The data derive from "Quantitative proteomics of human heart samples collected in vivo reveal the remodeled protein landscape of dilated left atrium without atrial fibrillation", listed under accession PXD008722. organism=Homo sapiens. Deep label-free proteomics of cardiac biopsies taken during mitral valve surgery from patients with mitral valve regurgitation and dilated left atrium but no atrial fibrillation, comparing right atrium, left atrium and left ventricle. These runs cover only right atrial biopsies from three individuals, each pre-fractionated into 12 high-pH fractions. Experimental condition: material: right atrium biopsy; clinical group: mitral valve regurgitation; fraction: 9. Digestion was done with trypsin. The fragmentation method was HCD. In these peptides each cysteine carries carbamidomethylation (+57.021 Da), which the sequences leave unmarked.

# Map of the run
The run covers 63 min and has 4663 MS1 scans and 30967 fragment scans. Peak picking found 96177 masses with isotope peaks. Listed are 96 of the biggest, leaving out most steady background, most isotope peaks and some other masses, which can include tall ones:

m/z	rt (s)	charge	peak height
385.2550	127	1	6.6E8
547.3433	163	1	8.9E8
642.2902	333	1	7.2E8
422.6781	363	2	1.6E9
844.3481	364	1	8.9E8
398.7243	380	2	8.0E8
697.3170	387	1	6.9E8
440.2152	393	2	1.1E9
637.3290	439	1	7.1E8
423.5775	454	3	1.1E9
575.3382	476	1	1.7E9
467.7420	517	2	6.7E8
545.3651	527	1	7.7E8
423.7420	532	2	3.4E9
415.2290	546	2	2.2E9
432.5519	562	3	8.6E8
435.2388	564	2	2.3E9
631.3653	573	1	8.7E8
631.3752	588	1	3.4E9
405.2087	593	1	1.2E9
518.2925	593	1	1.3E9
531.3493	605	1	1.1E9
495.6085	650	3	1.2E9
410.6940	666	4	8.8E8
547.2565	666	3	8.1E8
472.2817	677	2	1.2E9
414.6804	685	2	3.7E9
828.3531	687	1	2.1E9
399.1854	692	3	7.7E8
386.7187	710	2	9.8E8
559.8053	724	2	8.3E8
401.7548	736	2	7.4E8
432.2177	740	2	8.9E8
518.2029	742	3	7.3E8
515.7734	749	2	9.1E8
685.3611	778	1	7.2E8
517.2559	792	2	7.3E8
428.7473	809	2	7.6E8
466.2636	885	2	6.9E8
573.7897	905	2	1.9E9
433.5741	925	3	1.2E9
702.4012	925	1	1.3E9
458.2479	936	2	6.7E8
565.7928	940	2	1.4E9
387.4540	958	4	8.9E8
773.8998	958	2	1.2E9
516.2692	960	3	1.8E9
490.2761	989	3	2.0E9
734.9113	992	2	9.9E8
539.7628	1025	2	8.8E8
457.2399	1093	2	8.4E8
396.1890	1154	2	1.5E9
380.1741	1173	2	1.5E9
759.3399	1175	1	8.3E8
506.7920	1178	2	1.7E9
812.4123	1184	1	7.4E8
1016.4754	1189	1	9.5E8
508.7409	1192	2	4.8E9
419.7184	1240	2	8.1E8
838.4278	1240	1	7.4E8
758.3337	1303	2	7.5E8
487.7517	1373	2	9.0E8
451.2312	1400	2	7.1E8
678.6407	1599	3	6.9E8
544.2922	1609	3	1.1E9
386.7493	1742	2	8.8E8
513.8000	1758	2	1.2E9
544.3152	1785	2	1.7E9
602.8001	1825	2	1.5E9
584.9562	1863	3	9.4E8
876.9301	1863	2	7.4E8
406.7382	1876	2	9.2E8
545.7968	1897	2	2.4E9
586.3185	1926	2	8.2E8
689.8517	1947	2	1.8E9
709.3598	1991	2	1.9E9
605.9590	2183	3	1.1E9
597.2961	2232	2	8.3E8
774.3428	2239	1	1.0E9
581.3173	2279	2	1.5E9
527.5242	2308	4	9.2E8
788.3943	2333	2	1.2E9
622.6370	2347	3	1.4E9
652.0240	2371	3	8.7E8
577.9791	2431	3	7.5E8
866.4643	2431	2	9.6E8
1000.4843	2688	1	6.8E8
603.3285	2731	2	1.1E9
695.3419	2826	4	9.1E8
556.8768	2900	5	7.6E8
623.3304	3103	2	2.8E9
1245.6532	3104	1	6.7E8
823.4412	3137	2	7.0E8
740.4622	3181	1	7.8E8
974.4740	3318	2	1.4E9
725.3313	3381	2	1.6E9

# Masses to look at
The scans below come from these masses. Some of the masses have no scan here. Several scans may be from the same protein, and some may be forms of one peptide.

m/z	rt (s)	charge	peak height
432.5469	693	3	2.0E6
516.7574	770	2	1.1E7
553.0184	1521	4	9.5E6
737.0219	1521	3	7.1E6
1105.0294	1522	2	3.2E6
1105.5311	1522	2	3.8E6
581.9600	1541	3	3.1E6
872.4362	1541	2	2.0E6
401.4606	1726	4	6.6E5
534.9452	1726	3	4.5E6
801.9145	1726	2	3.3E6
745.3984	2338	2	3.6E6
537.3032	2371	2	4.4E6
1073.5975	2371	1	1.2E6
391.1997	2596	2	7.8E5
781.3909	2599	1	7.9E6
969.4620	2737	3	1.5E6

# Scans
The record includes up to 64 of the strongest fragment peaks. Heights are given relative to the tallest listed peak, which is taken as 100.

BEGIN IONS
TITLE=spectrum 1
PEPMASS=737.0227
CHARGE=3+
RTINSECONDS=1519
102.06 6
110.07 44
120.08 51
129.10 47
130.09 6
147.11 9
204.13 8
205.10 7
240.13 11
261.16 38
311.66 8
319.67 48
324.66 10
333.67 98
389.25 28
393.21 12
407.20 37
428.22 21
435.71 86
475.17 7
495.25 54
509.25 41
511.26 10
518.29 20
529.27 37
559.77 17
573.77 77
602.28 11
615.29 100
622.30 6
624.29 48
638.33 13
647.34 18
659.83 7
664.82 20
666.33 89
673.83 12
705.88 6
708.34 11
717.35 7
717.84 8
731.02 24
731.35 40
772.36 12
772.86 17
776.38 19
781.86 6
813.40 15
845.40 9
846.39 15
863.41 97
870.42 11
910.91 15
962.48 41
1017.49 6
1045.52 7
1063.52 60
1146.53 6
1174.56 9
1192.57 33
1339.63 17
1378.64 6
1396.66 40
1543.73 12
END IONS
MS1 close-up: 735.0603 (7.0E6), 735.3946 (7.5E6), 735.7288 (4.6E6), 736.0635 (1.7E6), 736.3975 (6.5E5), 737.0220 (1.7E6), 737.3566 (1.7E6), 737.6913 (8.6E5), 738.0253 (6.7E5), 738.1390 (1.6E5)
Candidates:
1. RAAETHFGFETVSEEEKGGK (very high, 99%)
Annotated peaks: b11-H2O++ = 615.29, b6++ = 333.67, y8 = 863.41, b6 = 666.33, b8++ = 435.71, b10++ = 573.77, y10 = 1063.52, imm. F = 120.08, b11++ = 624.29, y1-H2O = 129.10, imm. H = 110.07, b9++ = 509.25, y9 = 962.48, y13 = 1396.66, precursor-NH3+++ = 731.35, y3 = 261.16, b7++ = 407.20, b5 = 529.27, y11 = 1192.57, y4 = 389.25, precursor-H2O+++ = 731.02, b4 = 428.22, b12-H2O++ = 664.82, y5 = 518.29, y7 = 776.38, y6 = 647.34, b14-H2O++ = 772.86, y12 = 1339.63, b15++ = 846.39, b7 = 813.40, b16++ = 910.91, a6 = 638.33, y14++ = 772.36, y14 = 1543.73, b12++ = 673.83, b8 = 870.42, b13-H2O++ = 708.34, b6-H2O++ = 324.66, b5-H2O = 511.26, y1 = 147.11, y11-H2O = 1174.56, y8-H2O = 845.40, y2 = 204.13, int. SEEE = 475.17, int. FG = 205.10, y10-H2O = 1045.52, b10 = 1146.53, b9 = 1017.49, b14++ = 781.86, y13-H2O = 1378.64, y1-NH3 = 130.09, imm. E = 102.06

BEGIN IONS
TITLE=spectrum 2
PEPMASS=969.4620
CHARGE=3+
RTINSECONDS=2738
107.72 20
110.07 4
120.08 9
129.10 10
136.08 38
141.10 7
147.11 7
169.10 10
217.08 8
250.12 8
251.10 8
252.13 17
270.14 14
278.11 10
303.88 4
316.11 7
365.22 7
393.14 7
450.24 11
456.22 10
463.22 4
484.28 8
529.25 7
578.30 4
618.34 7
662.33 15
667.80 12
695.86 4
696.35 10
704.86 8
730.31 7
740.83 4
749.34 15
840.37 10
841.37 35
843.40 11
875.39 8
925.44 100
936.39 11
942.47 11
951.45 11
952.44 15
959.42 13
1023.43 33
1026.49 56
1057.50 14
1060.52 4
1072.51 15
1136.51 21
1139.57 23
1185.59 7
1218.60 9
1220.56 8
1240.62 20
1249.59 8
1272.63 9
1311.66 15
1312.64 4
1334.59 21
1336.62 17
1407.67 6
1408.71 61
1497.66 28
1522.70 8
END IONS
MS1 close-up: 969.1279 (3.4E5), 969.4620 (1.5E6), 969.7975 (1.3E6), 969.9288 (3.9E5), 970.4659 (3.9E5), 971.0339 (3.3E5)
Candidates:
1. ADYKHDIVDYNYPATLTPSYQTAMK via the M+1 peak (very high, 99%)
Annotated peaks: y8 = 925.44, y13 = 1408.71, y9 = 1026.49, imm. Y = 136.08, b12 = 1497.66, y10 = 1139.57, b11 = 1334.59, y11 = 1240.62, int. PAT-H2O = 252.13, b12++ = 749.34, y12 = 1311.66, int. PAT = 270.14, b9 = 1057.50, b11++ = 667.80, b7 = 843.40, b8 = 942.47, y4 = 450.24, y1-H2O = 129.10, int. YN = 278.11, y13-H2O++ isotope = 696.35, int. PA = 169.10, int. SY = 251.10, y13++ = 704.86, int. PATLT = 484.28, b15-NH3++ = 875.39, b10 = 1220.56, int. YN-CO = 250.12, y1 = 147.11, b6 = 730.31, int. DYN = 393.14, int. PA-CO = 141.10, b9++ = 529.25, y5 = 578.30, y13-H2O++ = 695.86, y8++ = 463.22, b12-NH3++ = 740.83, imm. H = 110.07

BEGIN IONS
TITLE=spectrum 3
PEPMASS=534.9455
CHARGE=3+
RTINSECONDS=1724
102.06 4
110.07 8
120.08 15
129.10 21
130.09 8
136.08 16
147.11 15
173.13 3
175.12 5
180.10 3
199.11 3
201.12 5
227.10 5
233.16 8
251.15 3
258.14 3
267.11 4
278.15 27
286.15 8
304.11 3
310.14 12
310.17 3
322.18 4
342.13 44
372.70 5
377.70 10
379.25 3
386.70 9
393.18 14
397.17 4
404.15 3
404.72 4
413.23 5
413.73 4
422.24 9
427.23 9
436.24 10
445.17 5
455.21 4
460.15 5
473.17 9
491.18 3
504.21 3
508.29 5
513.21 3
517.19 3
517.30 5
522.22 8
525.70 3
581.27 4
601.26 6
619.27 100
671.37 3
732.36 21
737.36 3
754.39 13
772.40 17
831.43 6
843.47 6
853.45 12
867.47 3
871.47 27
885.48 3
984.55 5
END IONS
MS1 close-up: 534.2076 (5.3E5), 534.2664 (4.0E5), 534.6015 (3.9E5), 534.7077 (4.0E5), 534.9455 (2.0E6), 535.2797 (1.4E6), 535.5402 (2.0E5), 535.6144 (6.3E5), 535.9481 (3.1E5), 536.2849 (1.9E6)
Candidates:
1. KLHEYTVLPEDMK (very high, 99%)
Annotated peaks: y5 = 619.27, int. PED = 342.13, b7 = 871.47, y2 = 278.15, y6 = 732.36, y1-H2O = 129.10, b6 = 772.40, imm. Y = 136.08, y1 = 147.11, y3 = 393.18, b6-H2O = 754.39, y5++ = 310.14, b7-H2O = 853.45, b7++ = 436.24, b6-H2O++ = 377.70, b7-H2O++ = 427.23, b6++ = 386.70, int. PEDM = 473.17, y4 = 522.22, y1-NH3 = 130.09, imm. H = 110.07, y5-H2O = 601.26, y7 = 831.43, a7 = 843.47, b8 = 984.55, int. PE = 227.10, b4 = 508.29, int. TV = 201.12, imm. E = 102.06, int. LPED = 455.21, int. HE = 267.11, int. TV-CO = 173.13, int. PE-CO = 199.11, b3 = 379.25, y4-H2O = 504.21, int. LH = 251.15

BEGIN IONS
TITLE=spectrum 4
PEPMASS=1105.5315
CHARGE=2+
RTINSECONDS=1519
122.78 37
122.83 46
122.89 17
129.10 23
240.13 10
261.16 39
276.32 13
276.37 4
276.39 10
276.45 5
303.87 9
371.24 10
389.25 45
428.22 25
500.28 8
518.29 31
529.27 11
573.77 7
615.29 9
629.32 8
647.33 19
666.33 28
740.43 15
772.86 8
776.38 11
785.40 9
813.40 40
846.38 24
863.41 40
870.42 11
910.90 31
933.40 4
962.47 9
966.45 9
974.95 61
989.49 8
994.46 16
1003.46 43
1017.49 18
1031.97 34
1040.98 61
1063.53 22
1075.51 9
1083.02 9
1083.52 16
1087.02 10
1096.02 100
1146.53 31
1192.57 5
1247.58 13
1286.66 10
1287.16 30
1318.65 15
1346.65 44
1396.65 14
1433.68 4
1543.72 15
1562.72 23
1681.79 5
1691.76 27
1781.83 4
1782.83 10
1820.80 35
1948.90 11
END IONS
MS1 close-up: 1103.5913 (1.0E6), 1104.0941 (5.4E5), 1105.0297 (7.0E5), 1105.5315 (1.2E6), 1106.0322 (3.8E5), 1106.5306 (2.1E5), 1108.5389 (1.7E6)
Candidates:
1. RAAETHFGFETVSEEEKGGK via the M+1 peak (very high, 99%)
Annotated peaks: precursor-H2O++ = 1096.02, b17++ = 974.95, y4 = 389.25, b12 = 1346.65, b18++ = 1003.46, b7 = 813.40, y8 = 863.41, y3 = 261.16, b16 = 1820.80, b19++ = 1031.97, b16++ = 910.90, b10 = 1146.53, y5 = 518.29, b6 = 666.33, b15 = 1691.76, b4 = 428.22, b15++ = 846.38, y1-H2O = 129.10, b14 = 1562.72, y10 = 1063.53, y6 = 647.33, b9 = 1017.49, b18-H2O++ = 994.46, y14 = 1543.72, a12 = 1318.65, y13 = 1396.65, b11 = 1247.58, y7 = 776.38, b17 = 1948.90, b8 = 870.42, b5 = 529.27, y16 isotope = 1782.83, y4-H2O = 371.24, y9 = 962.47, a7 = 785.40, b11-H2O++ = 615.29, b17-NH3++ = 966.45, y5-H2O = 500.28, a9 = 989.49, y6-H2O = 629.32, b14-H2O++ = 772.86, b10++ = 573.77, y11 = 1192.57, b13 = 1433.68, y16 = 1781.83

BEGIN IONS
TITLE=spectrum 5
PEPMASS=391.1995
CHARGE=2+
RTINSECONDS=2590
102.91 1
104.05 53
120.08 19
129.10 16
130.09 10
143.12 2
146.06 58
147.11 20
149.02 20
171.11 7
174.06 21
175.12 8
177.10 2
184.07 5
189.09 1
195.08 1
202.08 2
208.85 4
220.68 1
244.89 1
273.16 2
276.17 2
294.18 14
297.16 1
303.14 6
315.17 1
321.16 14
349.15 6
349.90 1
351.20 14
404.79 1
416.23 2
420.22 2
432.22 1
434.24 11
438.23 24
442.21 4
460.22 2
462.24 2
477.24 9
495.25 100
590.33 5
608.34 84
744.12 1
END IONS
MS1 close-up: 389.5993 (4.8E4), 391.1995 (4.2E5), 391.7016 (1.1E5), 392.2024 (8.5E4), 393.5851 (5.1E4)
Candidates:
1. [Acetyl]-MLGSGFK (very high, 99%)
Annotated peaks: y5 = 495.25, y6 = 608.34, a1 = 146.06, imm. M = 104.05, y4 = 438.23, b1 = 174.06, y1 = 147.11, imm. F = 120.08, y1-H2O = 129.10, y3 = 351.20, y2 = 294.18, y1-NH3 = 130.09, y5-H2O = 477.24, int. LG = 171.11, int. GSGF = 349.15, y6-H2O = 590.33, int. GSG-H2O = 184.07, int. GSG = 202.08, int. LG-CO = 143.12, y2-H2O = 276.17, y4-H2O = 420.22, int. LGSG = 315.17

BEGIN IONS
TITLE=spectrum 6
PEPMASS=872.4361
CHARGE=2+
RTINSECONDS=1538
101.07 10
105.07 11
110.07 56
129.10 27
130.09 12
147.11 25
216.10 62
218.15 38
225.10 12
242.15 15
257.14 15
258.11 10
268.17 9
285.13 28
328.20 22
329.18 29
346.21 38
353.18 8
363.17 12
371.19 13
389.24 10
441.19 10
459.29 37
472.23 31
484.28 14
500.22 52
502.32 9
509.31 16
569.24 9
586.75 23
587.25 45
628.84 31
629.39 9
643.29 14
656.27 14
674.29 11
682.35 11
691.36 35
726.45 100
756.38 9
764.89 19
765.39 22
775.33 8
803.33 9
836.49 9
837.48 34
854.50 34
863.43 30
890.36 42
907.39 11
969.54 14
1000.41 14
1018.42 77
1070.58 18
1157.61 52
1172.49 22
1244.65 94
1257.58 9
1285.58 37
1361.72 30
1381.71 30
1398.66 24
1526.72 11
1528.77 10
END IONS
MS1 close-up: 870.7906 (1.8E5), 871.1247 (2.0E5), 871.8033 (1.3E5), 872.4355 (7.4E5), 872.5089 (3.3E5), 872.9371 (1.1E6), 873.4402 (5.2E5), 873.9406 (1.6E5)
Candidates:
1. SQFHSSTDQPGLLQAK (very high, 99%)
Annotated peaks: y7 = 726.45, y12 = 1244.65, b9 = 1018.42, b2 = 216.10, imm. H = 110.07, y11 = 1157.61, b4 = 500.22, b5 = 587.25, b8 = 890.36, y3 = 346.21, y2 = 218.15, y4 = 459.29, b12 = 1285.58, y13++ = 691.36, y8 = 854.50, y8-NH3 = 837.48, a4 = 472.23, y13 = 1381.71, precursor-H2O++ = 863.43, y3-NH3 = 329.18, int. FH = 285.13, y1-H2O = 129.10, y1 = 147.11, b13 = 1398.66, b11++ = 586.75, y3-H2O = 328.20, b11 = 1172.49, y14++ isotope = 765.39, y14++ = 764.89, y10 = 1070.58, int. PGLLQ = 509.31, int. FH-CO = 257.14, int. LQ = 242.15, y9 = 969.54, b6-H2O = 656.27, b9-H2O = 1000.41, b12++ = 643.29, y1-NH3 = 130.09, b3 = 363.17, int. HS = 225.10, y13-H2O++ = 682.35, b14 = 1526.72, b6 = 674.29, y14 = 1528.77, imm. Q = 101.07, b5-H2O = 569.24, int. PGL = 268.17, a12 = 1257.58, b7 = 775.33

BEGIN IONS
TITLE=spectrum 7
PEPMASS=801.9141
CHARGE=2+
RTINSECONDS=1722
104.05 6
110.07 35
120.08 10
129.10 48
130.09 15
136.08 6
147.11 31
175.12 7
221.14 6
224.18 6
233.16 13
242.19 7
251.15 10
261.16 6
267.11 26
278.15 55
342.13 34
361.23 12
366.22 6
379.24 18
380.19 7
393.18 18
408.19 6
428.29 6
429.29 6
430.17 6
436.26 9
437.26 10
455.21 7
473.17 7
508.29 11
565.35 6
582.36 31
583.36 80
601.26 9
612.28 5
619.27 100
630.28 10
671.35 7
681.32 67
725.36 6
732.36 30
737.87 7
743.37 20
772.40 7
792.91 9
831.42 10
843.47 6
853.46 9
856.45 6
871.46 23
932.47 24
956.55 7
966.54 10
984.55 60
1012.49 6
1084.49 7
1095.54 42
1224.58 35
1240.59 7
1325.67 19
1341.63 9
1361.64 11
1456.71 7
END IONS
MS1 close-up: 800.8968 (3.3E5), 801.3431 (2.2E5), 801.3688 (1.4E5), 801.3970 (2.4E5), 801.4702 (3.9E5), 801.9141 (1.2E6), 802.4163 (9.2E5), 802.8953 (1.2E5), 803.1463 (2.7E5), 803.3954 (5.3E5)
Same neutral mass as scan 3, at another charge and at about the same time. Shared peaks include scan 3's b7, b8, y1, y2, y3, y5, y6 and y7.
Candidates:
1. KLHEYTVLPEDMK (very high, 99%)
Annotated peaks: y5 = 619.27, y11++ = 681.32, b8 = 984.55, y2 = 278.15, y1-H2O = 129.10, y9 = 1095.54, y10 = 1224.58, imm. H = 110.07, int. PED = 342.13, y1 = 147.11, y6 = 732.36, int. HE = 267.11, y8 = 932.47, b7 = 871.46, b11 = 1325.67, b3 = 379.24, y3 = 393.18, y1-NH3 = 130.09, b3-H2O = 361.23, b4 = 508.29, y11 = 1361.64, b8-H2O = 966.54, y7 = 831.42, int. LH = 251.15, precursor-H2O++ = 792.91, b7-H2O = 853.46, y5-H2O = 601.26, y12++ = 737.87, b2 = 242.19, int. LHE = 380.19, b12 = 1456.71, a8 = 956.55, b6 = 772.40, int. LPED = 455.21, b5 = 671.35, int. PEDM = 473.17, imm. Y = 136.08, imm. M = 104.05, a7 = 843.47, b2-H2O = 224.18, int. HEY = 430.17

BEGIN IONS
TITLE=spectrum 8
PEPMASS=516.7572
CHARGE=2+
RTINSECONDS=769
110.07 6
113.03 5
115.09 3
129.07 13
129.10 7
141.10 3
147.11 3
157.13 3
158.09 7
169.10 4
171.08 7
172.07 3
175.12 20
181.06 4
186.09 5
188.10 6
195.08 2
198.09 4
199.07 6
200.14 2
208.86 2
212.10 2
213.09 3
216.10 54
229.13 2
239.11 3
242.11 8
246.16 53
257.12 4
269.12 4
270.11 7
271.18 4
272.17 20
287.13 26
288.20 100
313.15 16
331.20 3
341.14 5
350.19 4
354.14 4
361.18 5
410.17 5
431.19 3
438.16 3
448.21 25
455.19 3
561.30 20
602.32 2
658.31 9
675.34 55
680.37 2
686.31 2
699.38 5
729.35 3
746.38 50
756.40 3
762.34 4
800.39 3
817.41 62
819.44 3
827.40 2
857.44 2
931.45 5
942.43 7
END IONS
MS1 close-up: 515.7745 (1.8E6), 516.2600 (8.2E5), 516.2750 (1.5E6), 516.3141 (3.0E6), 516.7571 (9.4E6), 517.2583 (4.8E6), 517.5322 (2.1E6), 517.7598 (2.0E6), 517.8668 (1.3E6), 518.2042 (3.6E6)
Candidates:
1. TNAANLSDAR (very high, 99%)
Annotated peaks: y8 = 817.41, y6 = 675.34, b2 = 216.10, y2 = 246.16, y7 = 746.38, b3 = 287.13, y4 = 448.21, y5 = 561.30, y1 = 175.12, y6-NH3 = 658.31, y1-NH3 = 158.09, b3-NH3 = 270.11, b2-NH3 = 199.07, a2 = 188.10, b4-NH3 = 341.14, int. NA = 186.09, y3 = 361.18, y9 = 931.45, b3-H2O = 269.12, int. NAA = 257.12, b2-H2O = 198.09, y8-NH3 = 800.39, b5-NH3 = 455.19, y7-NH3 = 729.35, y4-NH3 = 431.19, y2-NH3 = 229.13

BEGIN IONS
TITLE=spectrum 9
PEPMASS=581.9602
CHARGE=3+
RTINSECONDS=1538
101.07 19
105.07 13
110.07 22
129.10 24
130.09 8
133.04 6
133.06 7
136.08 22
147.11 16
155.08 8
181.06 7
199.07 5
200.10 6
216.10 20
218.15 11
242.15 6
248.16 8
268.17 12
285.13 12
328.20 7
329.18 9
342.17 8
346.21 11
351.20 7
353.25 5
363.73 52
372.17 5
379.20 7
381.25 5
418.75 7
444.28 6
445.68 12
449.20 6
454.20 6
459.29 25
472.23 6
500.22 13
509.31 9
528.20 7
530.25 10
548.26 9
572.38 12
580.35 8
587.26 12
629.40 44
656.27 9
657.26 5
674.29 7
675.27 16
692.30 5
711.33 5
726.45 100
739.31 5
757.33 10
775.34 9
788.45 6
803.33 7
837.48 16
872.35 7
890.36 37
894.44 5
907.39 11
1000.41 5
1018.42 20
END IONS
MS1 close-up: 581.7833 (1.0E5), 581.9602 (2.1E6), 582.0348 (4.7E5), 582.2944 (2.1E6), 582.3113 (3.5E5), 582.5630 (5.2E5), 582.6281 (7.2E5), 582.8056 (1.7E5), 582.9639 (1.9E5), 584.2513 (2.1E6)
The same neutral mass as scan 6, in a different charge state and at about the same time. The peaks in common include scan 6's b7, b8, b9, y1, y2, y3, y4 and y7.
Candidates:
1. SQFHSSTDQPGLLQAK (very high, 99%)
Annotated peaks: y7 = 726.45, y7++ = 363.73, y6 = 629.40, b8 = 890.36, y4 = 459.29, y1-H2O = 129.10, imm. H = 110.07, b9 = 1018.42, b2 = 216.10, imm. Q = 101.07, y8-NH3 = 837.48, y1 = 147.11, b4 = 500.22, int. FH = 285.13, y5 = 572.38, b5 = 587.26, b8++ = 445.68, int. PGL = 268.17, y3 = 346.21, y2 = 218.15, b7-H2O = 757.33, y3-NH3 = 329.18, int. PGLLQ = 509.31, b6-H2O = 656.27, b7 = 775.34, y1-NH3 = 130.09, int. PG = 155.08, int. PGLLQA = 580.35, y3-H2O = 328.20, b8-H2O = 872.35, b6 = 674.29, a4 = 472.23, int. LQ = 242.15, int. QA = 200.10, b2-NH3 = 199.07, b9-H2O = 1000.41, int. PGLL = 381.25, b6-NH3 = 657.26, int. FHS = 372.17

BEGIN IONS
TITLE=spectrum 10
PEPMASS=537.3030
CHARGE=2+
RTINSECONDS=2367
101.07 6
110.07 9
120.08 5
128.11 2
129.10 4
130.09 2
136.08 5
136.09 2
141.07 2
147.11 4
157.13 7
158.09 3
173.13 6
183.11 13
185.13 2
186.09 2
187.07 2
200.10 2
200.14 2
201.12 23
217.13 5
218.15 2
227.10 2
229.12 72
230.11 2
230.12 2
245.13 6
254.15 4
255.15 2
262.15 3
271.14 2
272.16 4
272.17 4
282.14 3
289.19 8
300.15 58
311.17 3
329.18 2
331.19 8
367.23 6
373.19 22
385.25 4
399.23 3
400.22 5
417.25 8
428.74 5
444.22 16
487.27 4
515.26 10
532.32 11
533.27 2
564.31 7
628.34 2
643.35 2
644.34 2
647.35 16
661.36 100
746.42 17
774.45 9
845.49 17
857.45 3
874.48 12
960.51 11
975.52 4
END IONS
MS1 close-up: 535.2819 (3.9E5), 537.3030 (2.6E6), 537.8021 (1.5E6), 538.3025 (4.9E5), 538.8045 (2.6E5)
Candidates:
1. LDALPFQAAK (very high, 99%)
Annotated peaks: y6 = 661.36, b2 = 229.12, b3 = 300.15, a2 = 201.12, int. PFQ = 373.19, y8 = 845.49, int. PFQA = 444.22, y9 = 960.51, int. PFQAA = 515.26, y7 = 774.45, y6++ = 331.19, y4 = 417.25, y3 = 289.19, y5 = 564.31, int. AL-CO = 157.13, imm. Q = 101.07, int. PF = 245.13, y4-NH3 = 400.22, int. PF-CO = 217.13, imm. F = 120.08, y1 = 147.11, y1-H2O = 129.10, a3 = 272.16, b3-H2O = 282.14, y4-H2O = 399.23, y1-NH3 = 130.09, int. DA = 187.07, int. QAA = 271.14, y2-H2O = 200.14, y6-NH3 = 644.34, int. AL = 185.13, y2 = 218.15, int. QA = 200.10
Likely interfering peptide: VTQVDFLPR, charge 2, m/z 537.80; its peaks: b3 = 329.18, y4 = 532.32, y5 = 647.35, y6 = 746.42, y7 = 874.48, y8 = 975.52

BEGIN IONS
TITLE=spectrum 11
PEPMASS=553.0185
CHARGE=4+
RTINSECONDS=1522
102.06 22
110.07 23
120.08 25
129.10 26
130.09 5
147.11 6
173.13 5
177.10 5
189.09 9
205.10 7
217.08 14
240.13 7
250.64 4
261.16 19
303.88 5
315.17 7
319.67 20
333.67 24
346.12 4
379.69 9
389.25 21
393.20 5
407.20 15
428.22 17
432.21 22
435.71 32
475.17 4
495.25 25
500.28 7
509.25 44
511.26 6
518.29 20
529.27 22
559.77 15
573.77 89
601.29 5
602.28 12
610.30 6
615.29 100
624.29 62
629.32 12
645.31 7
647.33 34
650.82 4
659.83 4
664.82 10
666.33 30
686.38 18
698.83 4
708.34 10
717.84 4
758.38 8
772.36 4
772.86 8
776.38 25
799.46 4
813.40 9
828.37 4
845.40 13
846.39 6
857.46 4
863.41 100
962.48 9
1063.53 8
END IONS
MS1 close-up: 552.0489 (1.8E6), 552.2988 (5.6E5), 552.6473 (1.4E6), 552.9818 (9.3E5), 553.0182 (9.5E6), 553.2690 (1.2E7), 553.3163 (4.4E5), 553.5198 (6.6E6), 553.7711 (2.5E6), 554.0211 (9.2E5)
The same neutral mass as scan 1, at another charge and at about the same time. Recurring here: that scan's y4, y5, y6, y7, y8, y9, y10 and y14++.
Candidates:
1. RAAETHFGFETVSEEEKGGK (very high, 99%)
Annotated peaks: b11-H2O++ = 615.29, y8 = 863.41, b10++ = 573.77, b11++ = 624.29, b9++ = 509.25, y6 = 647.33, b8++ = 435.71, b6 = 666.33, y1-H2O = 129.10, y7 = 776.38, imm. F = 120.08, b6++ = 333.67, imm. H = 110.07, imm. E = 102.06, y8++ = 432.21, b5 = 529.27, y4 = 389.25, y5 = 518.29, y3 = 261.16, b4 = 428.22, b7++ = 407.20, int. SE = 217.08, y8-H2O = 845.40, y6-H2O = 629.32, b13-H2O++ = 708.34, b12-H2O++ = 664.82, b7 = 813.40, y7-H2O++ = 379.69, int. SE-CO = 189.09, y9 = 962.48, y10 = 1063.53, b14-H2O++ = 772.86, y5-H2O = 500.28, y6-H2O++ = 315.17, int. FG = 205.10, y1 = 147.11, b15++ = 846.39, b5-H2O = 511.26, int. FG-CO = 177.10, y1-NH3 = 130.09, y13++ = 698.83, int. SEE = 346.12, y5-H2O++ = 250.64, int. SEEE = 475.17, y14++ = 772.36
Likely interfering peptide: RAGVTCIVLPAENKK, charge 3, m/z 552.65; its peaks: b6 = 645.31, y6 = 686.38, y7 = 799.46, b8 = 857.46

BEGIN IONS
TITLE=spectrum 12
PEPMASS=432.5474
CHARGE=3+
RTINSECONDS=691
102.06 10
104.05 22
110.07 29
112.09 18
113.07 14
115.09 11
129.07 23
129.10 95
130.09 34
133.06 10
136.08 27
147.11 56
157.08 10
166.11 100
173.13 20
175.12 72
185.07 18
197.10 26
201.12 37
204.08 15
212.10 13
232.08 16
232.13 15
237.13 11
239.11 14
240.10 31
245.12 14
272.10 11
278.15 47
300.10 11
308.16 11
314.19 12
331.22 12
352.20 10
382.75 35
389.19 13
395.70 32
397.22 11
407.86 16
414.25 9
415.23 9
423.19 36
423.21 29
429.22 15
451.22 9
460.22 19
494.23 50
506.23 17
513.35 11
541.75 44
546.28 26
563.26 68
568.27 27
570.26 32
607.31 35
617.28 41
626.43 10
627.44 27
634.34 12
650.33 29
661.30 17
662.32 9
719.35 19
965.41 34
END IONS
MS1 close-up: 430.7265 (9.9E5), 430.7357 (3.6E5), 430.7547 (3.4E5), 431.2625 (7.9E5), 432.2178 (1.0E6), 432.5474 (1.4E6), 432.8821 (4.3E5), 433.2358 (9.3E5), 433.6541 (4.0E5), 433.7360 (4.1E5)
Candidates:
1. GRYEGVGMDRR (very high, 99%)
Annotated peaks: y2++ = 166.11, y1 = 175.12, b5 = 563.26, y9++ = 541.75, y5-NH3 = 617.28, b9 = 965.41, y7++ = 395.70, imm. Y = 136.08, b2-NH3 = 197.10, imm. M = 104.05, b7 = 719.35, y8++ = 460.22, imm. R-NH3 = 112.09, b4 = 506.23, y3-NH3 = 429.22, y2-NH3 = 314.19, y2 = 331.22, imm. E = 102.06, y8-H2O++ = 451.22, b6 = 662.32

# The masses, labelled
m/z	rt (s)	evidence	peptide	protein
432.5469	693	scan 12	GRYEGVGMDRR	NRAP
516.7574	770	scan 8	TNAANLSDAR	NRAP
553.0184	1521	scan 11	RAAETHFGFETVSEEEKGGK	COQ5
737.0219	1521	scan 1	RAAETHFGFETVSEEEKGGK	COQ5
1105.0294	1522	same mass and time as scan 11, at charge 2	RAAETHFGFETVSEEEKGGK	COQ5
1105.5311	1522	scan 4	RAAETHFGFETVSEEEKGGK via the M+1 peak	COQ5
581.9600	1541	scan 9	SQFHSSTDQPGLLQAK	NRAP
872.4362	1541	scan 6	SQFHSSTDQPGLLQAK	NRAP
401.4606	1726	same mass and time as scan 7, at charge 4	KLHEYTVLPEDMK	NRAP
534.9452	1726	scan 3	KLHEYTVLPEDMK	NRAP
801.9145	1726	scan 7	KLHEYTVLPEDMK	NRAP
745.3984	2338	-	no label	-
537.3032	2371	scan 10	LDALPFQAAK	NRAP
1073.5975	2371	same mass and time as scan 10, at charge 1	LDALPFQAAK	NRAP
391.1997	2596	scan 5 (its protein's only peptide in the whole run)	[Acetyl]-MLGSGFK	IST1 (rests on one peptide)
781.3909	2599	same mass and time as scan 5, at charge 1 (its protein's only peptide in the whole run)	[Acetyl]-MLGSGFK	IST1 (rests on one peptide)
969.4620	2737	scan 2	ADYKHDIVDYNYPATLTPSYQTAMK via the M+1 peak	NRAP

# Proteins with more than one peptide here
- Scans 2, 3, 6, 7, 8, 9, 10 and 12: 6 peptides of Nebulin-related-anchoring protein (NRAP, Q86VF7). These scans cover residues 418-428, 446-470, 655-667, 1045-1054, 1262-1271 and 1598-1613 of its 1730 residues.